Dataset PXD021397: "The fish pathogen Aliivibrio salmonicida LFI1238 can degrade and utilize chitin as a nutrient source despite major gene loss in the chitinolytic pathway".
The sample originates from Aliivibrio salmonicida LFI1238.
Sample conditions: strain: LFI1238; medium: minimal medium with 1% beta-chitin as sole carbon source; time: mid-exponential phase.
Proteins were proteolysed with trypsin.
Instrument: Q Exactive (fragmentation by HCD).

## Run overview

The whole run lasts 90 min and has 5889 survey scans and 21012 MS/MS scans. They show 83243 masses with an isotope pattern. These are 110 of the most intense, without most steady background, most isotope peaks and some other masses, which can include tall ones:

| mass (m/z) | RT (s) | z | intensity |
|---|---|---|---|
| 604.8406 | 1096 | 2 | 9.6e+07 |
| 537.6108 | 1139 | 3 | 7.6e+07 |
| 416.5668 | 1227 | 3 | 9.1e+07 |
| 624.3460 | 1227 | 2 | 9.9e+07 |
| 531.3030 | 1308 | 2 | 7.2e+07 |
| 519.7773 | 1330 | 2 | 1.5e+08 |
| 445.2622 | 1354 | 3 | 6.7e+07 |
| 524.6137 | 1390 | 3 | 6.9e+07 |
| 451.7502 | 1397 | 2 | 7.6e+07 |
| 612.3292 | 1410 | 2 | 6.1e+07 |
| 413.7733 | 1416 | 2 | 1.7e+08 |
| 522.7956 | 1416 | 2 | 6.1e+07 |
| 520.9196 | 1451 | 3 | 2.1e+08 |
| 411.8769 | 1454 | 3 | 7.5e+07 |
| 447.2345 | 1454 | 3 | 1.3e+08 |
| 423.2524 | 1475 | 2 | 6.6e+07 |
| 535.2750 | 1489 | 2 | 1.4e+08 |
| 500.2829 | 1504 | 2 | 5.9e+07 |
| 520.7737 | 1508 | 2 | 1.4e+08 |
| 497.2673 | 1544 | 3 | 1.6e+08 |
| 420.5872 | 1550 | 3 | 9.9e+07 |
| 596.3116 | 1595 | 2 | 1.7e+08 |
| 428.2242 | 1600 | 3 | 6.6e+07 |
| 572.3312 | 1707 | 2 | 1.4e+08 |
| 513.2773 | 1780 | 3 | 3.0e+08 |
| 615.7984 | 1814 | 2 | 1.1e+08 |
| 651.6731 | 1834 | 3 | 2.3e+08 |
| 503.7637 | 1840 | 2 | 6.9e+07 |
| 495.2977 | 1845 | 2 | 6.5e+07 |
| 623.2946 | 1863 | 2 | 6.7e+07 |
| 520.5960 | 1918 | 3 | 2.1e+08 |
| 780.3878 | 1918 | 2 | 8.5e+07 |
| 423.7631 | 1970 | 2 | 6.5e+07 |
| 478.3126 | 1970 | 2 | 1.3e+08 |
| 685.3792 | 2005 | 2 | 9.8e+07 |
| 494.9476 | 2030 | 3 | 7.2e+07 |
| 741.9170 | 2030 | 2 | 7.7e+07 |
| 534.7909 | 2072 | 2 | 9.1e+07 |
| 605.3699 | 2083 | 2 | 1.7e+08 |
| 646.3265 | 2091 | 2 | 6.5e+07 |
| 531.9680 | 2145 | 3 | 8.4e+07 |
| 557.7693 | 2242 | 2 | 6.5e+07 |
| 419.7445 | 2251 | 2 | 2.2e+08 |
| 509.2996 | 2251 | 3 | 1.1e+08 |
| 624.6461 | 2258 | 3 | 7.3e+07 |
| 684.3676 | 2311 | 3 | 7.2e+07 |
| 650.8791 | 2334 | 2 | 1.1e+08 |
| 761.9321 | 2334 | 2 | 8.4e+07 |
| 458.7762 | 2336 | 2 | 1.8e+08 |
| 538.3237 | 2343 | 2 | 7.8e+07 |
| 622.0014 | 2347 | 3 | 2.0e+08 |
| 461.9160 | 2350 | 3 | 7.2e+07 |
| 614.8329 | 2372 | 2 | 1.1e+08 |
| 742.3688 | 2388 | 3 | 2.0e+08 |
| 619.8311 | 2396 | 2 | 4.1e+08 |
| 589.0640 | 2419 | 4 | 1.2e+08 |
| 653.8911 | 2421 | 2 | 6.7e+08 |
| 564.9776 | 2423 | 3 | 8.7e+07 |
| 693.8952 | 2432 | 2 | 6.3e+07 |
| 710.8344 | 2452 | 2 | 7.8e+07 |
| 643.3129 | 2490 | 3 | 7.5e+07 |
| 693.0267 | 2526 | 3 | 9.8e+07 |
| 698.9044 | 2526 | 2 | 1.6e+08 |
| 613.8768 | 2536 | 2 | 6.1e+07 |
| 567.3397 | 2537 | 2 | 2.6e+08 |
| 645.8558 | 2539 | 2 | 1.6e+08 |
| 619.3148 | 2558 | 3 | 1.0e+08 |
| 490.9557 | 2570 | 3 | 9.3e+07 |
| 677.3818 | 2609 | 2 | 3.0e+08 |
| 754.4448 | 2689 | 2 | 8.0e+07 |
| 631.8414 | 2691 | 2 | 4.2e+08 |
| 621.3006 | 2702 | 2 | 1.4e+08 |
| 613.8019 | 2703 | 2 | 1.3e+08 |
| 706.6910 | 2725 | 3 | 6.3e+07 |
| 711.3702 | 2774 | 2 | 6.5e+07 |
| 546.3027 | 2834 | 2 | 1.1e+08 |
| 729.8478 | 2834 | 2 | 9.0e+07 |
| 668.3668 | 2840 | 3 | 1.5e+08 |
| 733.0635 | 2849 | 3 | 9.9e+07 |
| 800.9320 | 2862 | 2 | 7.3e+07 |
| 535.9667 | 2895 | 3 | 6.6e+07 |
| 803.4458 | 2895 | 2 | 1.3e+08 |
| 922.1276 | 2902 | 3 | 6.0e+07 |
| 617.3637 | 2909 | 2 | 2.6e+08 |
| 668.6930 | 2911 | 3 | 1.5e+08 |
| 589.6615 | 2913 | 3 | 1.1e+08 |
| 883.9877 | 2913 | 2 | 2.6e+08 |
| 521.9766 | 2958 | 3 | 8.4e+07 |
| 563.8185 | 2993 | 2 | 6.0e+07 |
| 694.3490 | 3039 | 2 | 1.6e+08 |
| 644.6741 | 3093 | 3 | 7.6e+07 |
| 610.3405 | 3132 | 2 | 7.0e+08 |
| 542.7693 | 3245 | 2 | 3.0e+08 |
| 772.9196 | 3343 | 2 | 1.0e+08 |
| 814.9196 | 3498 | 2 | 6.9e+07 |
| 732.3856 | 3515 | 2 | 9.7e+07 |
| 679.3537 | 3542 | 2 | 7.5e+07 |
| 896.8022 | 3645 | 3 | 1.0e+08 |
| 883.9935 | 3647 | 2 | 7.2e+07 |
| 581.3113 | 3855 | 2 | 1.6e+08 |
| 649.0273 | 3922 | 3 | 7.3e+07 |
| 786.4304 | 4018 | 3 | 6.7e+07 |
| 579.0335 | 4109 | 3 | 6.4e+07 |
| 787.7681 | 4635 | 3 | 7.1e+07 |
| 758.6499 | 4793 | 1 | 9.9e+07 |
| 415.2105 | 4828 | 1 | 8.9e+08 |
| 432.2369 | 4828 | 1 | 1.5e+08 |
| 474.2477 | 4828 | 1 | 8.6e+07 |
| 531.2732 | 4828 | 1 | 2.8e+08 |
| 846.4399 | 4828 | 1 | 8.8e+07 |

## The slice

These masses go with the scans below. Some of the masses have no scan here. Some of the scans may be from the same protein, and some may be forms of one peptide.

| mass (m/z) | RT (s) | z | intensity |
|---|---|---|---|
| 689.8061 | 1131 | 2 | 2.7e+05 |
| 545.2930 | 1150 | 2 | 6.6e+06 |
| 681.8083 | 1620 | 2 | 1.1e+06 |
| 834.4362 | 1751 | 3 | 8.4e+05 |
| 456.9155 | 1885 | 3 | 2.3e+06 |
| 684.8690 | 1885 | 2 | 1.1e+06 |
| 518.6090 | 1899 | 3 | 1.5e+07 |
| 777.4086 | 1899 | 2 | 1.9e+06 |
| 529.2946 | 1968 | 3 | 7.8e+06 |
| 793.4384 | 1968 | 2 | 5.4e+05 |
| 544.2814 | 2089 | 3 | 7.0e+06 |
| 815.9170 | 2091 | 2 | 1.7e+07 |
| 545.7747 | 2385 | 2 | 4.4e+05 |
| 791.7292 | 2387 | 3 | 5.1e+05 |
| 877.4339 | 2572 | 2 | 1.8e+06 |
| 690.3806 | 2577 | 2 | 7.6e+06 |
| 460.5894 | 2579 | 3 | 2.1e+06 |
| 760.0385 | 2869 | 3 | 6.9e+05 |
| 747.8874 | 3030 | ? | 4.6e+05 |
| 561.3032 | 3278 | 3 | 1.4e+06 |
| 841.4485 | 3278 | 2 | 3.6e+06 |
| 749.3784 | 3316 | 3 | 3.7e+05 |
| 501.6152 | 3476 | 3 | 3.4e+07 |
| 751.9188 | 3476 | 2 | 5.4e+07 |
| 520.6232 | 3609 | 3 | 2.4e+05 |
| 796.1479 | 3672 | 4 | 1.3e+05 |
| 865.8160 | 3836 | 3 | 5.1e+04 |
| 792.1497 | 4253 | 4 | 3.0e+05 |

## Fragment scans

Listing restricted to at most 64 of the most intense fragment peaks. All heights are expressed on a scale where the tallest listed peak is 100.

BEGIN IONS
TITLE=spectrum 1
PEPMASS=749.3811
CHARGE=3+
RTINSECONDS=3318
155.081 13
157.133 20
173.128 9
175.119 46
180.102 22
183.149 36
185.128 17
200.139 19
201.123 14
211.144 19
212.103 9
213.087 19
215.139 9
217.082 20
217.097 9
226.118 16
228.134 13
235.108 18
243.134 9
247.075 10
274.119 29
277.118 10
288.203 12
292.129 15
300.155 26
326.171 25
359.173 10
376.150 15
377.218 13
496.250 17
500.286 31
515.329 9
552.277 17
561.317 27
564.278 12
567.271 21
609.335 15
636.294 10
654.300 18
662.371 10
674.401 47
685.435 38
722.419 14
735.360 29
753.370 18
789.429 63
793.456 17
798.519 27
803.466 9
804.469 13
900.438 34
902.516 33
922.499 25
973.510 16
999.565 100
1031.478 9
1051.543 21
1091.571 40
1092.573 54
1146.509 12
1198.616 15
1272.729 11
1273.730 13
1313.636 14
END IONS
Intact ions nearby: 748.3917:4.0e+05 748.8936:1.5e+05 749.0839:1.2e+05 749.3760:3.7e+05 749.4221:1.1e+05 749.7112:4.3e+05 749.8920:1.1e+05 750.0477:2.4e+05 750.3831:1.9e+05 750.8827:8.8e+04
First choice: NLMHASVFMDTPLDIC[+57.0215]LLR
P(correct): 0.90
Close rivals: none
Marked peaks: {"y(8)+": 999.565, "y(6)+": 789.429, "y(5)+": 674.401, "y(1)+": 175.119, "int. PL-CO": 183.149, "b(8)+": 900.438, "y(7)+": 902.516, "y(8)++": 500.286, "b(7)-H2O+": 735.360, "y(4)+": 561.317, "int. PLD": 326.171, "b(5)+": 567.271, "int. DT": 217.082, "int. PL": 211.144, "a(2)+": 200.139, "b(7)+": 753.370, "b(6)+": 654.300, "y(10)-NH3+": 1198.616, "b(2)+": 228.134, "y(2)+": 288.203, "b(10)+": 1146.509, "int. MD": 247.075, "b(3)+": 359.173, "b(6)-H2O+": 636.294, "b(9)+": 1031.478}

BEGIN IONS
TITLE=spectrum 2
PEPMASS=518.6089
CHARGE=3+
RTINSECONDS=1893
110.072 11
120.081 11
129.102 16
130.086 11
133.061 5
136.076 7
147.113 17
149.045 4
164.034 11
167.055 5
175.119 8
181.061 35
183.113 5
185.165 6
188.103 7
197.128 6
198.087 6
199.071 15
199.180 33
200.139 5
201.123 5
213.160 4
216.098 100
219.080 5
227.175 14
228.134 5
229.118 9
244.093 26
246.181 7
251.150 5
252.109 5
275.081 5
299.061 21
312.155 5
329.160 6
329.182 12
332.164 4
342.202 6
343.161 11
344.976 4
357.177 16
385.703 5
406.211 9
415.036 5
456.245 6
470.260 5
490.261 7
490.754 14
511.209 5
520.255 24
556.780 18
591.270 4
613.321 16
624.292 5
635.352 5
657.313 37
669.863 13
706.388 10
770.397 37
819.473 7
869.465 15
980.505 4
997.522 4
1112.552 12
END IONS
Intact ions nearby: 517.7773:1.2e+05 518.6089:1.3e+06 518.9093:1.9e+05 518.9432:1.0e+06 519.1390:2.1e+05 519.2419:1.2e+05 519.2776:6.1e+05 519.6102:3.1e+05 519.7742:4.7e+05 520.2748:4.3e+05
First choice: SQLLDQVLHNC[+57.0215]VK
P(correct): 0.99
Close rivals: none
Marked peaks: {"b(2)+": 216.098, "y(6)+": 770.397, "y(5)+": 657.313, "int. LL-CO": 199.180, "int. DQ": 244.093, "y(4)+": 520.255, "y(9)++": 556.780, "y(1)+": 147.113, "y(1)-H2O+": 129.102, "y(10)++": 613.321, "int. LDQ": 357.177, "y(7)+": 869.465, "b(2)-NH3+": 199.071, "int. LL": 227.175, "y(8)-NH3++": 490.754, "y(11)++": 669.863, "y(9)+": 1112.552, "b(3)+": 329.182, "int. DQV": 343.161, "y(1)-NH3+": 130.086, "imm. H": 110.072, "int. LD": 229.118, "y(3)+": 406.211, "y(2)+": 246.181, "a(2)+": 188.103, "b(2)-H2O+": 198.087, "int. VL-CO": 185.165, "int. LLD": 342.202, "y(5)++": 329.160, "int. LDQV": 456.245, "int. QLLD": 470.260, "int. LD-CO": 201.123, "int. QV": 228.134, "int. HNC[+57.0215]V": 511.209, "b(3)-NH3+": 312.155, "int. HN": 252.109, "int. QV-CO": 200.139, "int. LH": 251.150, "int. NC[+57.0215]": 275.081, "y(6)++": 385.703, "int. VL": 213.160, "y(8)+": 997.522, "y(8)-NH3+": 980.505}

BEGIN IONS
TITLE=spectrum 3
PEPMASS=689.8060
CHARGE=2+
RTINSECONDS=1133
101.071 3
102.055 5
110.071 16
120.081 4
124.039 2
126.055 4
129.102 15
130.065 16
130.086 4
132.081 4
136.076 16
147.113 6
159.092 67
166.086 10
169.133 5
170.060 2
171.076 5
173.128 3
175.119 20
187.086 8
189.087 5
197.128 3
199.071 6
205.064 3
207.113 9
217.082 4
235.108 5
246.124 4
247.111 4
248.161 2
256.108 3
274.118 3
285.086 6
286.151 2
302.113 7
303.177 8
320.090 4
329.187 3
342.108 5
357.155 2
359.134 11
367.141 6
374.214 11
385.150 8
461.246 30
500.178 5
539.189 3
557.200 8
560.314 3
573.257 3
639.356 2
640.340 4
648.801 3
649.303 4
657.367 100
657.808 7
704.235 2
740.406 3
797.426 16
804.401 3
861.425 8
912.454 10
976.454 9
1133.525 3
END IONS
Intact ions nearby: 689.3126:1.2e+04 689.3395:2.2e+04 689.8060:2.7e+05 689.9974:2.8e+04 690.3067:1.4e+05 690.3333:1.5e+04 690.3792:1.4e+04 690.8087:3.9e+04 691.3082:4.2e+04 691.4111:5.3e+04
First choice: ESWDGM[+15.9949]PVSAQR
P(correct): 0.99
Close rivals: none
Marked peaks: {"y(6)+": 657.367, "imm. W": 159.092, "y(4)+": 461.246, "y(1)+": 175.119, "y(8)-CH4SO+": 797.426, "y(3)+": 374.214, "int. WDG": 359.134, "y(9)-CH4SO+": 912.454, "y(9)+": 976.454, "b(5)-H2O+": 557.200, "y(8)+": 861.425, "b(3)-H2O+": 385.150, "y(2)+": 303.177, "precursor-CH4SO++": 657.808, "int. WD": 302.113, "b(2)-H2O+": 199.071, "int. PV-CO": 169.133, "b(4)-H2O+": 500.178, "a(1)+": 102.055, "a(2)+": 189.087, "int. SW-CO": 246.124, "int. DGM[+15.9949]": 320.090, "b(2)+": 217.082, "y(6)-NH3+": 640.340, "y(6)++": 329.187, "int. SW": 274.118, "imm. Q": 101.071, "int. GM[+15.9949]": 205.064, "y(7)+": 804.401, "int. PV": 197.128, "int. SW-H2O": 256.108, "y(5)+": 560.314, "y(10)-NH3++": 573.257, "y(7)-CH4SO+": 740.406, "b(6)-H2O+": 704.235, "y(2)-NH3+": 286.151, "y(6)-H2O+": 639.356}

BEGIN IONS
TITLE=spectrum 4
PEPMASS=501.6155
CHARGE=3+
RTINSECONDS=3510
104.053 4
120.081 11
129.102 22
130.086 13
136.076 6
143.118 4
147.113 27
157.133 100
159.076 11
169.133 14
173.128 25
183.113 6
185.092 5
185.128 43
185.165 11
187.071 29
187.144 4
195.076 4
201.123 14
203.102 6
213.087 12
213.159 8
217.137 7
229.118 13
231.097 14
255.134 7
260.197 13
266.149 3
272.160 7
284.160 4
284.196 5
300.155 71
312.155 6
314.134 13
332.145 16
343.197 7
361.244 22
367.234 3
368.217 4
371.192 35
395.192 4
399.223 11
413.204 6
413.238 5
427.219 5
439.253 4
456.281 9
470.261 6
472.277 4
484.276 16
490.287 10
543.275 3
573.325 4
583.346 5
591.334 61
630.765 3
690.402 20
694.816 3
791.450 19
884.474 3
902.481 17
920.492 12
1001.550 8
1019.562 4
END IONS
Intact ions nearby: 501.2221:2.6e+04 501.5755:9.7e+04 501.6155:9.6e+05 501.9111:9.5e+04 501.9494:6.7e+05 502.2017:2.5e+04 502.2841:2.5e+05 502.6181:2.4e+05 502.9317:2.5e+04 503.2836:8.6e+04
First choice: ALDALVETVTETLK
P(correct): 0.99
Close rivals: none
Marked peaks: {"a(2)+": 157.133, "b(3)+": 300.155, "y(5)+": 591.334, "b(2)+": 185.128, "b(4)+": 371.192, "int. DA": 187.071, "y(1)+": 147.113, "int. TV-CO": 173.128, "y(1)-H2O+": 129.102, "y(3)+": 361.244, "y(6)+": 690.402, "y(7)+": 791.450, "y(8)-H2O+": 902.481, "b(5)+": 484.276, "int. TET": 332.145, "int. ET": 231.097, "int. TV": 201.123, "int. TET-H2O": 314.134, "y(2)+": 260.197, "int. LD": 229.118, "y(1)-NH3+": 130.086, "int. ET-H2O": 213.087, "y(8)+": 920.492, "int. LV-CO": 185.165, "int. DA-CO": 159.076, "int. DALV": 399.223, "y(4)+": 490.287, "a(5)+": 456.281, "int. LV": 213.159, "y(9)-H2O+": 1001.550, "a(3)+": 272.160, "a(4)+": 343.197, "int. ET-CO": 203.102, "int. TV-H2O": 183.113, "b(6)+": 583.346, "int. LDAL": 413.238, "int. ALV": 284.196, "y(4)-H2O+": 472.277, "y(9)+": 1019.562, "y(5)-H2O+": 573.325}

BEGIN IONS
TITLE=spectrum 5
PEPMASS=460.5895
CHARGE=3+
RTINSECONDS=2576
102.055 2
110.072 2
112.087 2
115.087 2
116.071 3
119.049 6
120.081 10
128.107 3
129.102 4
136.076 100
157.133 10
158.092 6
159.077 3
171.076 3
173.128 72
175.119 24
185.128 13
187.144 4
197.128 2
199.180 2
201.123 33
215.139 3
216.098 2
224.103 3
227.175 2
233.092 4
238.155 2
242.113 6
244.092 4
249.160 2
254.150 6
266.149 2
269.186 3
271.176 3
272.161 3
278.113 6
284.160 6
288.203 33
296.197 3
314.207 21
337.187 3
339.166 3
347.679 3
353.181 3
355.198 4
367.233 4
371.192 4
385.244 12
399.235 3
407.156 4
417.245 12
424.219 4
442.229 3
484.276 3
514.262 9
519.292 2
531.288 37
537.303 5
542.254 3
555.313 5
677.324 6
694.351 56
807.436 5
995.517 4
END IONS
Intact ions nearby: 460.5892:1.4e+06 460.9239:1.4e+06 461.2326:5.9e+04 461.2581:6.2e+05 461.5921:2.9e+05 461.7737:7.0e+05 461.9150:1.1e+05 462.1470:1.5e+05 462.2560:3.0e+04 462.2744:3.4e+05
First choice: SLIASTIYNELR
P(correct): 0.99
Close rivals: none
Marked peaks: {"imm. Y": 136.076, "a(2)+": 173.128, "y(5)+": 694.351, "y(4)+": 531.288, "y(2)+": 288.203, "b(2)+": 201.123, "y(1)+": 175.119, "b(3)+": 314.207, "int. IA": 185.128, "y(3)+": 417.245, "b(4)+": 385.244, "int. IA-CO": 157.133, "y(4)-NH3+": 514.262, "y(5)-NH3+": 677.324, "int. IAS-H2O": 254.150, "int. YN": 278.113, "y(1)-NH3+": 158.092, "y(6)+": 807.436, "b(6)-H2O+": 555.313, "int. TI-CO": 187.144, "y(8)+": 995.517, "int. NE": 244.092, "int. YNE": 407.156, "b(4)-H2O+": 367.233, "b(3)-H2O+": 296.197, "y(2)-NH3+": 271.176, "y(5)++": 347.679, "int. IAS": 272.161, "y(3)-H2O+": 399.235, "int. TI": 215.139, "int. AS": 159.077, "y(5)-NH3++": 339.166, "imm. E": 102.055, "int. LI-CO": 199.180, "int. LI": 227.175, "int. NE-CO": 216.098, "y(4)++": 266.149, "int. TI-H2O": 197.128, "imm. R-NH3": 112.087}

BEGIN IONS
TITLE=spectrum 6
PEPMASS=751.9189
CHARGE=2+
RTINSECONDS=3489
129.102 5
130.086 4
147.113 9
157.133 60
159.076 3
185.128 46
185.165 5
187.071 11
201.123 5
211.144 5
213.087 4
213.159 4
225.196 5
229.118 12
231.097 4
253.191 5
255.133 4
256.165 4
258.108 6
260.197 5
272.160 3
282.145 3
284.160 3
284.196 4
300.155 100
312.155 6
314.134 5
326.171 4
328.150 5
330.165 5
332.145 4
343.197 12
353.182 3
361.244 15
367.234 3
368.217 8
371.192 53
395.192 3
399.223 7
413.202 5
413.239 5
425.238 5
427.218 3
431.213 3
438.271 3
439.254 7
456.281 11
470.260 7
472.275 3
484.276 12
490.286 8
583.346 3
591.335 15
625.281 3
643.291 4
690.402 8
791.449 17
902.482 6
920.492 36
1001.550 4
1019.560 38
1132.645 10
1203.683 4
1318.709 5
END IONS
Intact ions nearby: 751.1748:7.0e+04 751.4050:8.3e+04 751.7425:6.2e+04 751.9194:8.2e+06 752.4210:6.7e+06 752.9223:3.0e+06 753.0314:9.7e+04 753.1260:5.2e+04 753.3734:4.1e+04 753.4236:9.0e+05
The same neutral mass as scan 4, at another charge and at about the same time. Shared peaks include scan 4's y(2)+, y(3)+, y(4)+, y(5)+, y(6)+, y(7)+, y(8)+ and y(9)+.
First choice: ALDALVETVTETLK
P(correct): 0.99
Close rivals: none
Marked peaks: {"b(3)+": 300.155, "a(2)+": 157.133, "b(4)+": 371.192, "b(2)+": 185.128, "y(9)+": 1019.560, "y(8)+": 920.492, "y(7)+": 791.449, "y(5)+": 591.335, "y(3)+": 361.244, "a(4)+": 343.197, "int. LD": 229.118, "b(5)+": 484.276, "int. DA": 187.071, "a(5)+": 456.281, "y(10)+": 1132.645, "y(1)+": 147.113, "y(4)+": 490.286, "y(6)+": 690.402, "int. DALV": 399.223, "y(8)-H2O+": 902.482, "int. VET-H2O": 312.155, "y(2)+": 260.197, "y(12)+": 1318.709, "int. TV": 201.123, "y(1)-H2O+": 129.102, "int. TET-H2O": 314.134, "int. LV-CO": 185.165, "int. VET": 330.165, "int. LDAL": 413.239, "int. ET": 231.097, "y(1)-NH3+": 130.086, "int. ALV": 284.196, "y(11)+": 1203.683, "int. TET": 332.145, "y(9)-H2O+": 1001.550, "int. ET-H2O": 213.087, "int. LV": 213.159, "a(3)+": 272.160, "b(6)+": 583.346, "int. DA-CO": 159.076, "y(4)-H2O+": 472.275, "b(3)-H2O+": 282.145, "b(4)-H2O+": 353.182, "int. ETVT": 431.213}

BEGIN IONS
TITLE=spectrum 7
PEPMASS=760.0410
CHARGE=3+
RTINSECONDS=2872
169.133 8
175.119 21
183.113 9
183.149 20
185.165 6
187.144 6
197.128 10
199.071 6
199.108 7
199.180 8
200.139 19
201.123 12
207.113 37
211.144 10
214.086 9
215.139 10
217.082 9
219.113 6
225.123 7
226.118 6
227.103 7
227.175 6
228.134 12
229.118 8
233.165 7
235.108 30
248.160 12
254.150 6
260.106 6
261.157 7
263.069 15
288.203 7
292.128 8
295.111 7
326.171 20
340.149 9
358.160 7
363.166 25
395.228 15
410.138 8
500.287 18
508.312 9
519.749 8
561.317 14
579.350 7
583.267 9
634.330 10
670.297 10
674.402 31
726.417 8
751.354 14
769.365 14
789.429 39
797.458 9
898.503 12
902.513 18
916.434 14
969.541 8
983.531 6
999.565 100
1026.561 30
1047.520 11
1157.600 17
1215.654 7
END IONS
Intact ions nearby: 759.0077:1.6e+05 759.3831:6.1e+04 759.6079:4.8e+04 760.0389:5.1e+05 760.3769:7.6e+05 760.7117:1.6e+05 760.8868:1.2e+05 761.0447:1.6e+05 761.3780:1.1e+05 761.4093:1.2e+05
Relative to scan 1, this peptide measures about 31.98 Da heavier. The peaks in common include scan 1's y(1)+, y(2)+, y(4)+, y(5)+, y(6)+, y(7)+, y(8)+ and y(8)++.
First choice: NLM[+15.9949]HASVFM[+15.9949]DTPLDIC[+57.0215]LLR
P(correct): 0.99
Close rivals: none
Marked peaks: {"y(8)+": 999.565, "y(6)+": 789.429, "y(5)+": 674.402, "y(1)+": 175.119, "int. PLD": 326.171, "a(2)+": 200.139, "y(7)+": 902.513, "y(8)++": 500.287, "y(4)+": 561.317, "b(8)+": 916.434, "b(7)-H2O+": 751.354, "b(7)+": 769.365, "b(2)+": 228.134, "b(6)+": 670.297, "b(5)+": 583.267, "int. FM[+15.9949]D": 410.138, "y(2)+": 288.203}

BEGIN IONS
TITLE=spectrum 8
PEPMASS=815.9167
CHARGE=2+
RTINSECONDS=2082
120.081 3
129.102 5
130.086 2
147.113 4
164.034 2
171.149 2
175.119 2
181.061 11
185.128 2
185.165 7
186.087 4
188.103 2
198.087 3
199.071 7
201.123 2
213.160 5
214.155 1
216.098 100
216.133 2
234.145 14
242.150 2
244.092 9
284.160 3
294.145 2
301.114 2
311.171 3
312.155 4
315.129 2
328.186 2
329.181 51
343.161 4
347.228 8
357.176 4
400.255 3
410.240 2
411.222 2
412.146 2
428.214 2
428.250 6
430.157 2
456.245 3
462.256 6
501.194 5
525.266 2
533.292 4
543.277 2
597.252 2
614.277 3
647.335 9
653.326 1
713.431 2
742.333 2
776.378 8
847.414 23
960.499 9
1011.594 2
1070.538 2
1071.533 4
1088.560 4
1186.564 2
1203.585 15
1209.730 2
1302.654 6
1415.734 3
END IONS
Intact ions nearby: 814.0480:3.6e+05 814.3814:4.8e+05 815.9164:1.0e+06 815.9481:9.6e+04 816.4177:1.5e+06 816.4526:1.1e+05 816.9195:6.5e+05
First choice: SQLVDQIAENADISK
P(correct): 0.99
Close rivals: none
Marked peaks: {"b(2)+": 216.098, "b(3)+": 329.181, "y(8)+": 847.414, "y(11)+": 1203.585, "y(2)+": 234.145, "y(9)+": 960.499, "int. DQ": 244.092, "y(6)+": 647.335, "y(7)+": 776.378, "y(3)+": 347.228, "b(2)-NH3+": 199.071, "int. LV-CO": 185.165, "y(12)+": 1302.654, "y(4)+": 462.256, "b(4)+": 428.250, "int. LV": 213.160, "y(1)-H2O+": 129.102, "int. DQI": 357.176, "y(10)-NH3+": 1071.533, "b(3)-NH3+": 312.155, "int. VDQ": 343.161, "y(1)+": 147.113, "y(5)+": 533.292, "int. NA": 186.087, "y(10)+": 1088.560, "int. QLVD": 456.245, "y(13)+": 1415.734, "a(4)+": 400.255, "b(3)-H2O+": 311.171, "b(2)-H2O+": 198.087, "int. AEN": 315.129, "int. LVD": 328.186, "int. NAD": 301.114, "a(2)+": 188.103, "int. DQIA": 428.214, "y(2)-H2O+": 216.133, "int. QL": 242.150, "b(5)+": 543.277, "y(1)-NH3+": 130.086, "y(11)-NH3+": 1186.564, "int. ENAD": 430.157, "b(4)-NH3+": 411.222, "b(5)-H2O+": 525.266, "b(4)-H2O+": 410.240, "int. IS": 201.123, "y(10)-H2O+": 1070.538, "int. IA": 185.128, "b(6)-H2O+": 653.326, "int. QL-CO": 214.155}

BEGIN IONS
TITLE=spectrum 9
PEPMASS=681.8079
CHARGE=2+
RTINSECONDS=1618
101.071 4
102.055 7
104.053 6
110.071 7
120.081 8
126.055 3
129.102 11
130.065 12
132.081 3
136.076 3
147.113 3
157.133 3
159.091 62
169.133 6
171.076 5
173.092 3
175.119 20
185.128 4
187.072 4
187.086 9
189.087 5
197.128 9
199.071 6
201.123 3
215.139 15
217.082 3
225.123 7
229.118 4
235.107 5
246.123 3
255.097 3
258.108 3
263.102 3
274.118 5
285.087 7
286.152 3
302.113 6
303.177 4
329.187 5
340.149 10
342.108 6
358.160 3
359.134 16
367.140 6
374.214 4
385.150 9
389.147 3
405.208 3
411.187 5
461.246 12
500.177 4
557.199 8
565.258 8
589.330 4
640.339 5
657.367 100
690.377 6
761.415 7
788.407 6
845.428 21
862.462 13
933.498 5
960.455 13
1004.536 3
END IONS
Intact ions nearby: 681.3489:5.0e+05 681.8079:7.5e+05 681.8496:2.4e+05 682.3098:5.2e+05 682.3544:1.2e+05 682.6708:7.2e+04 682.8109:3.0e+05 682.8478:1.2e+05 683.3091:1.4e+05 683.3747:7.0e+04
Relative to scan 3, this peptide measures about 16.00 Da lighter. The peaks in common include that scan's b(2)+, y(1)+, y(2)+, y(3)+, y(4)+, y(6)+ and y(6)++. Shifted by that mass: that scan's y(7)+ to 788.407, y(8)+ to 845.428, y(9)+ to 960.455.
First choice: ESWDGMPVSAQR
P(correct): 0.99
Close rivals: none
Marked peaks: {"y(6)+": 657.367, "imm. W": 159.091, "y(8)+": 845.428, "y(1)+": 175.119, "int. WDG": 359.134, "y(9)+": 960.455, "y(4)+": 461.246, "int. PV": 197.128, "b(3)-H2O+": 385.150, "y(10)-NH3++": 565.258, "b(5)-H2O+": 557.199, "a(1)+": 102.055, "int. WD": 302.113, "imm. M": 104.053, "int. PV-CO": 169.133, "y(7)+": 788.407, "b(2)-H2O+": 199.071, "int. SW": 274.118, "y(6)++": 329.187, "a(2)+": 189.087, "y(6)-NH3+": 640.339, "b(4)-H2O+": 500.177, "y(2)+": 303.177, "y(3)+": 374.214, "imm. Q": 101.071, "b(2)+": 217.082, "int. SW-CO": 246.123, "int. SWD": 389.147, "y(2)-NH3+": 286.152}
Probably mixed in: ELDAATATAITER (2+, m/z 681.35): b(3)+ 358.160, y(3)+ 405.208, y(5)+ 589.330, y(6)+ 690.377, y(7)+ 761.415, y(8)+ 862.462, y(9)+ 933.498, y(10)+ 1004.536

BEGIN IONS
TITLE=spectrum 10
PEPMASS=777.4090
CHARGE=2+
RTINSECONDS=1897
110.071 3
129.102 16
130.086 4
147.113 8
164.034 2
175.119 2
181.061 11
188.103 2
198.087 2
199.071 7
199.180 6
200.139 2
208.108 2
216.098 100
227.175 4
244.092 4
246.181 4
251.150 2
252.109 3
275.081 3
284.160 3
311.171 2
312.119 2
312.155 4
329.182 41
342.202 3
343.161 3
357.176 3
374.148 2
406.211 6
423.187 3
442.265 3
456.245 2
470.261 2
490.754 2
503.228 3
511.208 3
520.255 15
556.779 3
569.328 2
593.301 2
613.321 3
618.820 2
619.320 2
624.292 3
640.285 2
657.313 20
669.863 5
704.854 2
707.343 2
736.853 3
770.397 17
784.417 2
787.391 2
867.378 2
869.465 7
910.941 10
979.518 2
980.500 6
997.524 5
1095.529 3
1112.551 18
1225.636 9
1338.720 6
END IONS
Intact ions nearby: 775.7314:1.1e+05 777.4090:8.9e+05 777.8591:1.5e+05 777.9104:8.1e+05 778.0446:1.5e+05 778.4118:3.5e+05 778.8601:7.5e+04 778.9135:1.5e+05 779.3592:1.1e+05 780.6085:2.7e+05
The same neutral mass as scan 2, in a different charge state and at about the same time. The peaks in common include that scan's y(5)+, y(6)+, y(7)+, y(8)+, y(9)+, y(9)++, y(10)++ and y(11)++.
First choice: SQLLDQVLHNC[+57.0215]VK
P(correct): 0.99
Close rivals: none
Marked peaks: {"b(2)+": 216.098, "b(3)+": 329.182, "y(5)+": 657.313, "y(9)+": 1112.551, "y(6)+": 770.397, "y(1)-H2O+": 129.102, "y(4)+": 520.255, "y(10)+": 1225.636, "y(1)+": 147.113, "y(7)+": 869.465, "b(2)-NH3+": 199.071, "y(3)+": 406.211, "y(8)-NH3+": 980.500, "int. LL-CO": 199.180, "y(11)+": 1338.720, "y(8)+": 997.524, "y(11)++": 669.863, "y(1)-NH3+": 130.086, "y(2)+": 246.181, "b(3)-NH3+": 312.155, "int. DQ": 244.092, "int. LL": 227.175, "imm. H": 110.071, "int. DQV": 343.161, "y(10)++": 613.321, "int. HN": 252.109, "int. LDQ": 357.176, "b(4)+": 442.265, "int. LLD": 342.202, "y(4)-NH3+": 503.228, "y(9)++": 556.779, "int. HNC[+57.0215]V": 511.208, "y(9)-NH3+": 1095.529, "int. NC[+57.0215]": 275.081, "b(3)-H2O+": 311.171, "b(2)-H2O+": 198.087, "int. LDQV": 456.245, "a(2)+": 188.103, "int. LH": 251.150, "y(8)-NH3++": 490.754, "b(7)+": 784.417, "y(5)-NH3+": 640.285, "int. QLLD": 470.261, "int. NC[+57.0215]V": 374.148}

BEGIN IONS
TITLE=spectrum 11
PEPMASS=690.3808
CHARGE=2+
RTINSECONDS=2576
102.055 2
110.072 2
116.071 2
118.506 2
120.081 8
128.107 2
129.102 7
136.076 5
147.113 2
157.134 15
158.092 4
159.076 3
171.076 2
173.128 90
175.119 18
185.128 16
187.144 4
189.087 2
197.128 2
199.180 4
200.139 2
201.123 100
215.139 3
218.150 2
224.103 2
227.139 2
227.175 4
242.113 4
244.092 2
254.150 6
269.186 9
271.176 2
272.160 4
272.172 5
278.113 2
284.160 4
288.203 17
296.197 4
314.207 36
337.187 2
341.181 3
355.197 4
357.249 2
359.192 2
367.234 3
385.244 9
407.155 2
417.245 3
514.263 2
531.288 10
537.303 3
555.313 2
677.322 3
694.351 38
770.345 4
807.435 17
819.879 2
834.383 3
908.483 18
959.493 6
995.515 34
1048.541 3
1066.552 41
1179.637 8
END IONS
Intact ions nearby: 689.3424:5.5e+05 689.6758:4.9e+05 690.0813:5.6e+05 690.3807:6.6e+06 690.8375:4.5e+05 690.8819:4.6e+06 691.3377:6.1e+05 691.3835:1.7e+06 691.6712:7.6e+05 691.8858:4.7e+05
Same neutral mass as scan 5, at another charge and at about the same time. Recurring here: scan 5's b(4)+, y(1)+, y(2)+, y(3)+, y(4)+, y(5)+, y(6)+ and y(8)+.
First choice: SLIASTIYNELR
P(correct): 0.99
Close rivals: none
Marked peaks: {"b(2)+": 201.123, "a(2)+": 173.128, "y(9)+": 1066.552, "y(5)+": 694.351, "b(3)+": 314.207, "y(8)+": 995.515, "y(7)+": 908.483, "y(1)+": 175.119, "y(6)+": 807.435, "y(2)+": 288.203, "int. IA": 185.128, "int. IA-CO": 157.134, "y(4)+": 531.288, "b(4)+": 385.244, "y(10)+": 1179.637, "int. IAS-H2O": 254.150, "imm. Y": 136.076, "b(3)-H2O+": 296.197, "int. IAS": 272.160, "int. LI-CO": 199.180, "int. LI": 227.175, "int. TI-CO": 187.144, "y(1)-NH3+": 158.092, "y(9)-H2O+": 1048.541, "y(5)-NH3+": 677.322, "y(3)+": 417.245, "int. AS": 159.076, "b(4)-H2O+": 367.234, "int. TI": 215.139, "y(2)-NH3+": 271.176, "int. NE": 244.092, "int. YNE": 407.155, "int. TI-H2O": 197.128, "int. ST-H2O": 171.076, "int. ST": 189.087, "a(4)+": 357.249, "int. YN": 278.113, "y(4)-NH3+": 514.263, "b(6)-H2O+": 555.313, "imm. E": 102.055}

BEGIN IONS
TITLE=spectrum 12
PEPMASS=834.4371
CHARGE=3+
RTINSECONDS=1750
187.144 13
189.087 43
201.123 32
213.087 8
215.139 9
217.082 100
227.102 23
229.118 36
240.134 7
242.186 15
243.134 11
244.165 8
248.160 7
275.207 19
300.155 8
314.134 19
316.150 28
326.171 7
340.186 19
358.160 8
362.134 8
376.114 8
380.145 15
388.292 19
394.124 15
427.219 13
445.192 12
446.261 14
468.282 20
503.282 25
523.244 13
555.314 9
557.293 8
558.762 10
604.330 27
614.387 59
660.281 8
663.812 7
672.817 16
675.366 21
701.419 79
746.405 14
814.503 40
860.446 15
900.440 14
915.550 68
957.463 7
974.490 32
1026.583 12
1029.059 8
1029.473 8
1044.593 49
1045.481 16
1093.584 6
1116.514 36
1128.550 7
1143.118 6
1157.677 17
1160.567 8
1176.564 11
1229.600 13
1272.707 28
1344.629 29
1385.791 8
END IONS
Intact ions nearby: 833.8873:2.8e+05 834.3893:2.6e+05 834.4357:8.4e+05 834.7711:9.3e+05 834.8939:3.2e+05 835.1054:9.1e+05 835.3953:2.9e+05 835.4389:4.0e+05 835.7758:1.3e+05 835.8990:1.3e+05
First choice: SEVENTQKEAIDLETISPELKK
P(correct): 0.99
Close rivals: none
Marked peaks: {"b(2)+": 217.082, "y(6)+": 701.419, "y(8)+": 915.550, "y(5)+": 614.387, "y(9)+": 1044.593, "a(2)+": 189.087, "y(7)+": 814.503, "b(10)+": 1116.514, "int. EV": 229.118, "int. IS": 201.123, "b(12)+": 1344.629, "y(11)+": 1272.707, "b(3)+": 316.150, "int. PE": 227.102, "int. PELK": 468.282, "y(3)+": 388.292, "y(2)+": 275.207, "int. SPE": 314.134, "int. PEL": 340.186, "y(10)+": 1157.677, "b(12)++": 672.817, "b(9)+": 1045.481, "int. LK": 242.186, "b(9)++": 523.244, "int. ISPE": 427.219, "b(11)+": 1229.600, "int. TI-CO": 187.144, "b(4)+": 445.192, "y(9)-H2O+": 1026.583, "int. LE": 243.134, "b(10)++": 558.762, "int. TI": 215.139, "int. AID": 300.155, "y(12)+": 1385.791, "b(6)+": 660.281, "y(18)++": 1029.059, "int. EVE": 358.160, "b(12)-H2O++": 663.812, "y(20)++": 1143.118, "y(19)++": 1093.584}

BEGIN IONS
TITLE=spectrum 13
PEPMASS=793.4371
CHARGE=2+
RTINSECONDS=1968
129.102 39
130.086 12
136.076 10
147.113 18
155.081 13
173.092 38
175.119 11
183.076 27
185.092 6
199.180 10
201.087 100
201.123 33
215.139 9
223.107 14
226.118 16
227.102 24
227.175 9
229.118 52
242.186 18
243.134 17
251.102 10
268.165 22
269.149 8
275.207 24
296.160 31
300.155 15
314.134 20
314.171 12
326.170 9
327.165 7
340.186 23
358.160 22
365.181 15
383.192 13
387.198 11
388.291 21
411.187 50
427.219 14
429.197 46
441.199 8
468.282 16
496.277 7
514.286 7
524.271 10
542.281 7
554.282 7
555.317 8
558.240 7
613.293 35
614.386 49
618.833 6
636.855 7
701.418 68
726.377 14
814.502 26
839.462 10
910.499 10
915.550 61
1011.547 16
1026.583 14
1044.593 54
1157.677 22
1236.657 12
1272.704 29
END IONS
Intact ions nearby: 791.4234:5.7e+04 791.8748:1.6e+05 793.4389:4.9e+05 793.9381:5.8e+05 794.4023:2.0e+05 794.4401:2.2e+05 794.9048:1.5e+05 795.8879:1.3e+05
Compared with scan 12, this peptide measures about 915.43 Da lighter. The peaks in common include that scan's y(3)+, y(5)+, y(6)+, y(7)+, y(8)+, y(9)+, y(10)+ and y(11)+. Shifted by that mass: scan 12's b(10)+ to 201.087 (b(2)+ here), b(11)+ to 314.171 (b(3)+ here), b(12)+ to 429.197 (b(4)+ here).
First choice: EAIDLETISPELKK
P(correct): 0.99
Close rivals: none
Marked peaks: {"b(2)+": 201.087, "y(6)+": 701.418, "y(8)+": 915.550, "y(9)+": 1044.593, "int. ID": 229.118, "b(4)-H2O+": 411.187, "y(5)+": 614.386, "b(4)+": 429.197, "y(1)-H2O+": 129.102, "a(2)+": 173.092, "int. IS": 201.123, "b(3)-H2O+": 296.160, "y(11)+": 1272.704, "b(2)-H2O+": 183.076, "y(7)+": 814.502, "y(2)+": 275.207, "int. PE": 227.102, "int. PEL": 340.186, "y(10)+": 1157.677, "int. DLE": 358.160, "y(3)+": 388.291, "int. SPE": 314.134, "y(1)+": 147.113, "int. LK": 242.186, "int. LE": 243.134, "int. PELK": 468.282, "int. AID": 300.155, "int. ISPE": 427.219, "y(9)-H2O+": 1026.583, "b(3)+": 314.171, "y(1)-NH3+": 130.086, "b(5)-H2O+": 524.271, "int. TI": 215.139, "b(5)+": 542.281, "y(9)-NH3++": 514.286, "y(11)++": 636.855, "int. SP": 185.092}

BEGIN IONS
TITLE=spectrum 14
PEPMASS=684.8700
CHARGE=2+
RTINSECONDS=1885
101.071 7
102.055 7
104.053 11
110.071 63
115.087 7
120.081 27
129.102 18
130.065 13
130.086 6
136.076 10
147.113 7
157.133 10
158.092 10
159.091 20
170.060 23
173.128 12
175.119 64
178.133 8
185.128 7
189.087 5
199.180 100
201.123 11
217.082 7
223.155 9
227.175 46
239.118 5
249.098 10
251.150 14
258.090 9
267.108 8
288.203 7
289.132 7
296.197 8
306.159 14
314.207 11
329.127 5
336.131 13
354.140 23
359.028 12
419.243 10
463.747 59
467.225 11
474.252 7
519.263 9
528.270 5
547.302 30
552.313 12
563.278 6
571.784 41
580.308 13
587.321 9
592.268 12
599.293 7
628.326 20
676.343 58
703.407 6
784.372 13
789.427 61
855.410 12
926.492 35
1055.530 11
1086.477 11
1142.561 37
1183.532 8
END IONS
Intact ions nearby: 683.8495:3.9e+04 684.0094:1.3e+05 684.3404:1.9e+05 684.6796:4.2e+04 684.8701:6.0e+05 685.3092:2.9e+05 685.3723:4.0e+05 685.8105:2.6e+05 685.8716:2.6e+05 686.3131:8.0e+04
First choice: LLSEHLEQLMR
P(correct): 0.99
Close rivals: none
Marked peaks: {"a(2)+": 199.180, "y(1)+": 175.119, "imm. H": 110.071, "y(6)+": 789.427, "y(7)++": 463.747, "y(5)+": 676.343, "b(2)+": 227.175, "y(9)++": 571.784, "y(9)+": 1142.561, "y(7)+": 926.492, "y(4)+": 547.302, "int. SEH": 354.140, "y(10)++": 628.326, "y(2)+": 306.159, "int. HL": 251.150, "b(5)+": 580.308, "int. SEH-H2O": 336.131, "a(5)+": 552.313, "int. LS-CO": 173.128, "imm. M": 104.053, "y(8)+": 1055.530, "int. LS": 201.123, "b(3)+": 314.207, "int. LSEH": 467.225, "y(1)-NH3+": 158.092, "y(3)+": 419.243, "int. EH-H2O": 249.098, "int. HL-CO": 223.155, "y(8)-H2O++": 519.263, "b(3)-H2O+": 296.197, "int. EH": 267.108, "imm. Q": 101.071, "int. SE": 217.082, "imm. E": 102.055, "y(2)-NH3+": 289.132, "int. SE-CO": 189.087, "y(8)++": 528.270}

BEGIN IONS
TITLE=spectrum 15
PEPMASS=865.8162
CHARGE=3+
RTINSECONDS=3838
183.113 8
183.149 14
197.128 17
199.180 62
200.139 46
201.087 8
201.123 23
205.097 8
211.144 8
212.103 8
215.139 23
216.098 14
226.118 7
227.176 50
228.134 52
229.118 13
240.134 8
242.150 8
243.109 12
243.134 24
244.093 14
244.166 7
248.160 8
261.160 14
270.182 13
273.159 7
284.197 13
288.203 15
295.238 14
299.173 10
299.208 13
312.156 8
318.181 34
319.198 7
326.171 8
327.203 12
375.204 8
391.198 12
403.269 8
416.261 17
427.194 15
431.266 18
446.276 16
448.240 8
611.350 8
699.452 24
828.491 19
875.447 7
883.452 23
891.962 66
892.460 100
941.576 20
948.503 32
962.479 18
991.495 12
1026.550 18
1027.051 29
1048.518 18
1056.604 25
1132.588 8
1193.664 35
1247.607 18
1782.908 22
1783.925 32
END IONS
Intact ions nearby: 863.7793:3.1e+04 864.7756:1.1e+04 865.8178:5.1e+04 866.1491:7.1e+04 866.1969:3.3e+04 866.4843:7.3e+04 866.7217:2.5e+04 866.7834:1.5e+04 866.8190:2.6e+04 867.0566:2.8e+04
First choice: LLFGLGVLPNNTYHDIEGLIQLR
P(correct): 0.99
Close rivals: none
Marked peaks: {"y(15)++ isotope": 892.460, "y(15)++": 891.962, "a(2)+": 199.180, "int. GLG": 228.134, "b(2)+": 227.176, "y(10)+": 1193.664, "int. LFG": 318.181, "y(16)++": 948.503, "y(15)+ isotope": 1783.925, "y(18)++ isotope": 1027.051, "y(9)+": 1056.604, "y(6)+": 699.452, "y(15)-NH3++": 883.452, "y(15)+": 1782.908, "y(8)+": 941.576, "y(7)+": 828.491, "b(4)+": 431.266, "y(18)++": 1026.550, "y(3)+": 416.261, "int. PNNT": 427.194, "y(2)+": 288.203, "int. LGV": 270.182, "int. GLI": 284.197, "int. GLGV": 327.203, "a(4)+": 403.269, "int. FGLG": 375.204}

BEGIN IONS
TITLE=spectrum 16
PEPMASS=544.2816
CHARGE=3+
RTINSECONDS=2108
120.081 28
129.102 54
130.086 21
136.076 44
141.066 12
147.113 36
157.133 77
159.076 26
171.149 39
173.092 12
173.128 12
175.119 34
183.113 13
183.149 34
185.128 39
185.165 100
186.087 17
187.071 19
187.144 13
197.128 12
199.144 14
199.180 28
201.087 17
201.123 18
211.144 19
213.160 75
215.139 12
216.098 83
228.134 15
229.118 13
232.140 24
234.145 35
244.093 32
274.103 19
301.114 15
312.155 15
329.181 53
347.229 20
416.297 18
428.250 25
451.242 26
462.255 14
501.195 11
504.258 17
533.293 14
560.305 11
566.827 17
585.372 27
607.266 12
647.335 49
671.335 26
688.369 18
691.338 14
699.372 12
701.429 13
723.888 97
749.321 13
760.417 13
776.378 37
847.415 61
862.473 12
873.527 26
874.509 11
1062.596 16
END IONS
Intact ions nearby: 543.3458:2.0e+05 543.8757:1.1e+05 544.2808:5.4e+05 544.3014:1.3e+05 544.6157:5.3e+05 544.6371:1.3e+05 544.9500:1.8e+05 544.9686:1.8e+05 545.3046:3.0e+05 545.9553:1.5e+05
Same neutral mass as scan 8, at another charge and at about the same time. The peaks in common include that scan's y(1)+, y(2)+, y(3)+, y(4)+, y(5)+, y(6)+, y(7)+ and y(8)+.
First choice: SQLVDQIAENADISK
P(correct): 0.99
Close rivals: none
Marked peaks: {"b(2)+": 216.098, "y(8)+": 847.415, "y(1)-H2O+": 129.102, "b(3)+": 329.181, "y(6)+": 647.335, "y(7)+": 776.378, "y(1)+": 147.113, "y(2)+": 234.145, "b(6)+": 671.335, "b(4)+": 428.250, "y(1)-NH3+": 130.086, "y(3)+": 347.229, "b(3)-NH3+": 312.155, "int. NAD": 301.114, "y(4)+": 462.255, "y(5)+": 533.293, "y(13)-H2O++": 699.372}

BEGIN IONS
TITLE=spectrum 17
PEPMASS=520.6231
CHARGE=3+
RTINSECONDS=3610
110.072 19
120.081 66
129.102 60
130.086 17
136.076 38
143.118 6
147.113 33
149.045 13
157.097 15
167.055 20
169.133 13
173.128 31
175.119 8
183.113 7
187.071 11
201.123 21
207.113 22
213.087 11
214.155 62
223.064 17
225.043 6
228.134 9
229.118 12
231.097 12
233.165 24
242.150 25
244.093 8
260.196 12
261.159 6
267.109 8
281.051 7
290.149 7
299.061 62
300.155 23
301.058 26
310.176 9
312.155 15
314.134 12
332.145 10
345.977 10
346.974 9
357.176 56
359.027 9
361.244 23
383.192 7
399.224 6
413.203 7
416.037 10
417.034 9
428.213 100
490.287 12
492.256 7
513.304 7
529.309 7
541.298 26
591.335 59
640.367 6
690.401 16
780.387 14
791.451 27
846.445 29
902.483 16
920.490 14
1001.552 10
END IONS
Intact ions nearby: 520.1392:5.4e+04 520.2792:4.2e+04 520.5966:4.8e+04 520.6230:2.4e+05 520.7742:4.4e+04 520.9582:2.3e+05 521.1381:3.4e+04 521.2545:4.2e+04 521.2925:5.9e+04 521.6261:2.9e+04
Relative to scan 4, this peptide measures about 57.02 Da heavier. Shared peaks include that scan's y(1)+, y(2)+, y(3)+, y(4)+, y(5)+, y(6)+, y(7)+ and y(8)+. Shifted by that mass: scan 4's b(2)+ to 242.150, b(3)+ to 357.176, b(4)+ to 428.213, b(5)+ to 541.298, b(6)+ to 640.367.
First choice: [+57.0215]-ALDALVETVTETLK
P(correct): 0.75
Close rivals: none
Marked peaks: {"b(4)+": 428.213, "a(2)+": 214.155, "y(1)-H2O+": 129.102, "y(5)+": 591.335, "b(3)+": 357.176, "y(1)+": 147.113, "int. TV-CO": 173.128, "y(7)+": 791.451, "b(5)+": 541.298, "b(2)+": 242.150, "int. LDA": 300.155, "y(3)+": 361.244, "int. TV": 201.123, "y(1)-NH3+": 130.086, "y(6)+": 690.401, "y(8)-H2O+": 902.483, "y(8)+": 920.490, "y(2)+": 260.196, "int. LD": 229.118, "int. ET": 231.097, "int. TET-H2O": 314.134, "y(4)+": 490.287, "int. DA": 187.071, "int. ET-H2O": 213.087, "int. TET": 332.145, "y(9)-H2O+": 1001.552, "a(5)+": 513.304, "int. TV-H2O": 183.113, "int. DALV": 399.224, "b(6)+": 640.367}

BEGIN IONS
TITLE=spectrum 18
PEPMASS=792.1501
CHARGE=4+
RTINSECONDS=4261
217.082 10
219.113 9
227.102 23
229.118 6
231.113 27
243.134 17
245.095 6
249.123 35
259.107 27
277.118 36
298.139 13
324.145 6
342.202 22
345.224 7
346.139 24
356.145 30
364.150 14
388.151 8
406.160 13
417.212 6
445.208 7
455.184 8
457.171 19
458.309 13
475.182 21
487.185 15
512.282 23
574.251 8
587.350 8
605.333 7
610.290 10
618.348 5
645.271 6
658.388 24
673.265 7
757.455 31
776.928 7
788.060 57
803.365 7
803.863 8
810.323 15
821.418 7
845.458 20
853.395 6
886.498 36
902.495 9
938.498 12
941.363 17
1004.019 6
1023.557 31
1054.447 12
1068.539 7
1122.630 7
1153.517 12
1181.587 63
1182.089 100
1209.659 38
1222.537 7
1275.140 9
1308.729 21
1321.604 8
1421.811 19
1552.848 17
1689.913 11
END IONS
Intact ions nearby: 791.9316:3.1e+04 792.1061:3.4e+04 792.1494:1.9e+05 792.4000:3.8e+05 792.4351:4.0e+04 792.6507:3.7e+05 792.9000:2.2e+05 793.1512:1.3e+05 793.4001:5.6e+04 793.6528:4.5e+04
First choice: VIEFESVPEEMWHMLVSVHEVAEIAVR
P(correct): 0.99
Close rivals: none
Marked peaks: {"y(20)++ isotope": 1182.089, "y(20)++": 1181.587, "y(20)+++": 788.060, "y(11)+": 1209.659, "int. EF": 277.118, "y(8)+": 886.498, "int. EF-CO": 249.123, "y(7)+": 757.455, "y(9)+": 1023.557, "int. PEE": 356.145, "int. EF-H2O": 259.107, "int. FES-H2O": 346.139, "y(6)+": 658.388, "int. PE": 227.102, "y(9)++": 512.282, "b(3)+": 342.202, "y(12)+": 1308.729, "y(15)++": 845.458, "y(13)+": 1421.811, "y(14)+": 1552.848, "int. IE": 243.134, "int. PEEMWH": 810.323, "int. PEEM": 487.185, "int. FES": 364.150, "y(4)+": 458.309, "int. EFE": 406.160, "y(16)++": 938.498, "y(15)+": 1689.913, "int. ES": 217.082, "int. EFE-H2O": 388.151, "y(5)+": 587.350, "int. MWH": 455.184, "y(18)++": 1068.539, "y(3)+": 345.224, "int. PEEMW": 673.265, "y(10)+": 1122.630, "y(11)++": 605.333, "y(14)++": 776.928, "y(17)++": 1004.019, "int. WH": 324.145, "int. EV": 229.118}

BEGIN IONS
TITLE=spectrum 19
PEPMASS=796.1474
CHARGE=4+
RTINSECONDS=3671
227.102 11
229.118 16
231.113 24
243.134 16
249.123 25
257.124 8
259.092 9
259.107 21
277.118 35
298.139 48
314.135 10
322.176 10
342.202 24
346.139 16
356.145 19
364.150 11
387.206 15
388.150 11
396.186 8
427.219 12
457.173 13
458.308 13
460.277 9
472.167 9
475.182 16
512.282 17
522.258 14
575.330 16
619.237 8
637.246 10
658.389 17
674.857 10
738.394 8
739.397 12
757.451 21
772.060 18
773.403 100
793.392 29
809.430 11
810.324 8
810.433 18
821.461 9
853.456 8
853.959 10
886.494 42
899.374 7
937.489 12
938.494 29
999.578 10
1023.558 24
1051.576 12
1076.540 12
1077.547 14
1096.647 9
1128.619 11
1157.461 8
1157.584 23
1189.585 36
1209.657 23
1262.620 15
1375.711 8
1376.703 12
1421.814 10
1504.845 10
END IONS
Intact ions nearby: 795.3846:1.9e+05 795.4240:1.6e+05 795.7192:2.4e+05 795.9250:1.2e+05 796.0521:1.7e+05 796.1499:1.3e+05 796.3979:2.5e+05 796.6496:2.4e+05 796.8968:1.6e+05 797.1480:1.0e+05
Compared with scan 18, this peptide measures about 15.99 Da heavier. Recurring here: that scan's y(4)+, y(6)+, y(7)+, y(8)+, y(9)+, y(9)++, y(11)+ and y(13)+. Shifted by that mass, divided by the ion's charge: that scan's y(15)++ to 853.456, y(18)++ to 1076.540, y(20)++ to 1189.585, y(20)+++ to 793.392.
First choice: VIEFESVPEEMWHM[+15.9949]LVSVHEVAEIAVR
P(correct): 0.65
Close rivals: VIEFESVPEEM[+15.9949]WHMLVSVHEVAEIAVR [0.25]
Marked peaks, taking the likeliest candidate: {"y(8)+": 886.494, "y(20)++": 1189.585, "y(20)+++": 793.392, "y(9)+": 1023.558, "b(3)+": 342.202, "y(20)-CH4SO++": 1157.584, "y(11)+": 1209.657, "y(7)+": 757.451, "int. PEE": 356.145, "y(9)++": 512.282, "y(6)+": 658.389, "int. FES-H2O": 346.139, "y(4)+": 458.308, "y(18)++": 1076.540, "y(16)-H2O++": 937.489, "int. FES": 364.150, "y(13)+": 1421.814, "y(15)++ isotope": 853.959, "y(14)-CH4SO+": 1504.845, "y(15)-CH4SO++": 821.461, "y(15)++": 853.456, "int. PEEMWH": 810.324}

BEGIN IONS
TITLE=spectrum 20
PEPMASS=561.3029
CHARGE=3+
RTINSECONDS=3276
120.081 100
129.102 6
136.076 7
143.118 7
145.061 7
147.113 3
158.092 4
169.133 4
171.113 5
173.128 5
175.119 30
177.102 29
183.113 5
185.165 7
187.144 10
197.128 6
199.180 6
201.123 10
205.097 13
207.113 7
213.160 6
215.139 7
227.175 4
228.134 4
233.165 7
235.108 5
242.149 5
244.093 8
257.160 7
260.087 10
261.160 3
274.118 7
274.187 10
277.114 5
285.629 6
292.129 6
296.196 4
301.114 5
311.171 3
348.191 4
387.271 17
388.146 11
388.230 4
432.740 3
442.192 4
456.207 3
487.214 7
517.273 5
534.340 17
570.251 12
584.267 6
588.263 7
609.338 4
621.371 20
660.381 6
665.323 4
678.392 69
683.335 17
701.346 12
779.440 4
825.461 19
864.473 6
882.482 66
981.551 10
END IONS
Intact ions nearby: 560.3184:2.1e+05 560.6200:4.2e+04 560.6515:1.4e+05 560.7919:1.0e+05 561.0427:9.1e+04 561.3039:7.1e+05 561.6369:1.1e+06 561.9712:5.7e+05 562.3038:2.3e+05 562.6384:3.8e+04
First choice: SGDQVTLVGFGSFIVR
P(correct): 0.99
Close rivals: none
Marked peaks: {"imm. F": 120.081, "y(6)+": 678.392, "y(8)+": 882.482, "y(1)+": 175.119, "int. GF-CO": 177.102, "y(5)+": 621.371, "y(7)+": 825.461, "y(3)+": 387.271, "y(4)+": 534.340, "b(7)-H2O+": 683.335, "int. GF": 205.097, "b(6)-H2O+": 570.251, "b(7)+": 701.346, "b(4)+": 388.146, "int. TL-CO": 187.144, "y(2)+": 274.187, "int. VT": 201.123, "y(9)+": 981.551, "b(3)+": 260.087, "int. DQ": 244.093, "int. TL": 215.139, "int. LV-CO": 185.165, "b(6)+": 588.263, "y(2)-NH3+": 257.160, "b(5)+": 487.214, "int. SF-CO": 207.113, "b(2)+": 145.061, "int. FI-CO": 233.165, "int. FGS-H2O": 274.118, "int. TL-H2O": 197.128, "y(6)-H2O+": 660.381, "y(8)-H2O+": 864.473, "int. LV": 213.160, "int. FGS": 292.129, "int. VT-H2O": 183.113, "int. GDQ": 301.114, "int. SF": 235.108, "int. VT-CO": 173.128, "int. QV": 228.134, "int. SFI": 348.191, "y(1)-NH3+": 158.092, "int. FI": 261.160, "y(8)-H2O++": 432.740}

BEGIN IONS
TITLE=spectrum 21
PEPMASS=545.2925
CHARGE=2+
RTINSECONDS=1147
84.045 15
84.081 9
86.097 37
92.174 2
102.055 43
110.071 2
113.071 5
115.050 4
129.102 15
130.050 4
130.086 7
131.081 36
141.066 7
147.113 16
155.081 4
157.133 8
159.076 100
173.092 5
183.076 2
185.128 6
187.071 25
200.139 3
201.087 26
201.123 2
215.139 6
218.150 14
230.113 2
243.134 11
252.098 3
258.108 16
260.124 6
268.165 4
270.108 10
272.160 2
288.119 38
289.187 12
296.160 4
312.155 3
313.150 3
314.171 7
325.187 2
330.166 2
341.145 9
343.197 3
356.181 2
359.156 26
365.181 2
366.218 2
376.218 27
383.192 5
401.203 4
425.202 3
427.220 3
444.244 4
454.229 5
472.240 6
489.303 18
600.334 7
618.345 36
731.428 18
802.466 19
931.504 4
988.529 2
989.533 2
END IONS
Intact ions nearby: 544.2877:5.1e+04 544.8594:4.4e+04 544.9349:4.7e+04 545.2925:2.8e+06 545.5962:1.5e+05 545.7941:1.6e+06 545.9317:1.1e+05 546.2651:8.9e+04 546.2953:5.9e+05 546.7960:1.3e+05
First choice: TGEAIEISAAK
P(correct): 0.99
Close rivals: none
Marked peaks: {"b(2)+": 159.076, "imm. E": 102.055, "b(3)+": 288.119, "imm. L/I": 86.097, "a(2)+": 131.081, "y(6)+": 618.345, "y(4)+": 376.218, "int. EA": 201.087, "b(4)+": 359.156, "int. GE": 187.071, "y(8)+": 802.466, "y(5)+": 489.303, "y(7)+": 731.428, "int. GEA": 258.108, "y(1)+": 147.113, "y(1)-H2O+": 129.102, "imm. E-H2O": 84.045, "y(2)+": 218.150, "y(3)+": 289.187, "int. IE": 243.134, "b(3)-H2O+": 270.108, "b(4)-H2O+": 341.145, "imm. K-NH3": 84.081, "int. AI-CO": 157.133, "b(2)-H2O+": 141.066, "y(1)-NH3+": 130.086, "y(6)-H2O+": 600.334, "int. EAI": 314.171, "int. AI": 185.128, "a(3)+": 260.124, "int. IE-CO": 215.139, "b(5)+": 472.240, "int. EA-CO": 173.092, "b(5)-H2O+": 454.229, "a(5)+": 444.244, "y(9)+": 931.504, "int. EAI-H2O": 296.160, "int. EISA": 401.203, "int. EIS-H2O": 312.155, "int. ISAA": 343.197, "y(2)-H2O+": 200.139, "int. EA-H2O": 183.076, "int. SAA": 230.113, "y(10)+ isotope": 989.533, "y(2)-NH3+": 201.123, "y(7)++": 366.218, "y(10)+": 988.529, "y(3)-NH3+": 272.160, "int. EIS": 330.166}

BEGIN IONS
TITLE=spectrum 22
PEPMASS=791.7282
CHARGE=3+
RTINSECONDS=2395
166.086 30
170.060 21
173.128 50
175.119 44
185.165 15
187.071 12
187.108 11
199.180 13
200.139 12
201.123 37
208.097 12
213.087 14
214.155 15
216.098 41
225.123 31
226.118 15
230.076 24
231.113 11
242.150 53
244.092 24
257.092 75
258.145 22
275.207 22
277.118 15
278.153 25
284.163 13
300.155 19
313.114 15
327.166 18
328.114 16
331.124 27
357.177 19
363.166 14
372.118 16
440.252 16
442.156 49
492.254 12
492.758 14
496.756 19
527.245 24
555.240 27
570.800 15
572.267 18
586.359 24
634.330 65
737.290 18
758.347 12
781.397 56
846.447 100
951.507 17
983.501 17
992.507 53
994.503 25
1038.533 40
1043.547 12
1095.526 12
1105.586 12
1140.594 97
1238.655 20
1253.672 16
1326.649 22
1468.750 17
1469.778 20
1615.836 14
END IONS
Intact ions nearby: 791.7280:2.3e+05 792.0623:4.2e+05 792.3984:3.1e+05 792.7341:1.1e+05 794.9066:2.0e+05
First choice: not identified

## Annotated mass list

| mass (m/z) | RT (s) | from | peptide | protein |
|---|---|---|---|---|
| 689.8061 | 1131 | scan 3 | ESWDGM[+15.9949]PVSAQR | DUF3069 domain-containing protein (B6ERK7) |
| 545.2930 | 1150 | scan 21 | TGEAIEISAAK | hupB |
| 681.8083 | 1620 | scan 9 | ESWDGMPVSAQR | DUF3069 domain-containing protein (B6ERK7) |
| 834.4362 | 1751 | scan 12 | SEVENTQKEAIDLETISPELKK | DUF3069 domain-containing protein (B6ERK7) |
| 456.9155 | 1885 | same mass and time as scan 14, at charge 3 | LLSEHLEQLMR | udk |
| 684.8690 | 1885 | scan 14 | LLSEHLEQLMR | udk |
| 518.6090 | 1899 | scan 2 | SQLLDQVLHNC[+57.0215]VK | DUF3069 domain-containing protein (B6ERK7) |
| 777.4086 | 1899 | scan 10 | SQLLDQVLHNC[+57.0215]VK | DUF3069 domain-containing protein (B6ERK7) |
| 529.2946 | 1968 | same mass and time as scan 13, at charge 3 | EAIDLETISPELKK | DUF3069 domain-containing protein (B6ERK7) |
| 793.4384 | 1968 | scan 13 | EAIDLETISPELKK | DUF3069 domain-containing protein (B6ERK7) |
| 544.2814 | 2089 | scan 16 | SQLVDQIAENADISK | hupB |
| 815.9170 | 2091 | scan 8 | SQLVDQIAENADISK | hupB |
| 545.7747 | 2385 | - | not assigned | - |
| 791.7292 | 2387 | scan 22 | not assigned | - |
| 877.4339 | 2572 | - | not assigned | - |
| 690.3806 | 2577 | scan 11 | SLIASTIYNELR | udk |
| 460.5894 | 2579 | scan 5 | SLIASTIYNELR | udk |
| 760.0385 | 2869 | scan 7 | NLM[+15.9949]HASVFM[+15.9949]DTPLDIC[+57.0215]LLR | udk |
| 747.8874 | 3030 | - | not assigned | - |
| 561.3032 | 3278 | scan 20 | SGDQVTLVGFGSFIVR | hupB |
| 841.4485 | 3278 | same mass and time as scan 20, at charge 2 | SGDQVTLVGFGSFIVR | hupB |
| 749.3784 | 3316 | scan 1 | NLMHASVFMDTPLDIC[+57.0215]LLR | udk |
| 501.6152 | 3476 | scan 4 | ALDALVETVTETLK | hupB |
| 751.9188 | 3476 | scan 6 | ALDALVETVTETLK | hupB |
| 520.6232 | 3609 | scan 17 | [+57.0215]-ALDALVETVTETLK (uncertain) | hupB, if the peptide is right |
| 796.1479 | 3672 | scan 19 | VIEFESVPEEMWHM[+15.9949]LVSVHEVAEIAVR (site uncertain) | DUF3069 domain-containing protein (B6ERK7) |
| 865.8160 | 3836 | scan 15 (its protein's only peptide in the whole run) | LLFGLGVLPNNTYHDIEGLIQLR | mtlR (rests on one peptide) |
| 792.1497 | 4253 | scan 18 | VIEFESVPEEMWHMLVSVHEVAEIAVR | DUF3069 domain-containing protein (B6ERK7) |

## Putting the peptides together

- Scans 1, 5, 7, 11 and 14: 3 peptides of Uridine kinase (udk, B6EIY7). These scans cover residues 23-34, 77-87 and 131-149 of its 215 residues.
- Scans 2, 3, 9, 10, 12, 13, 18 and 19: 5 peptides of DUF3069 domain-containing protein (VSAL_II0586, B6ERK7). These scans cover residues 2-62 and 108-120 of its 145 residues.
- Scans 4, 6, 8, 16, 20 and 21: 4 peptides of DNA-binding protein HU-beta (hupB, B6EHK7). These scans cover residues 12-26, 32-61 and 73-83 of its 98 residues. Scan 17 may belong here too.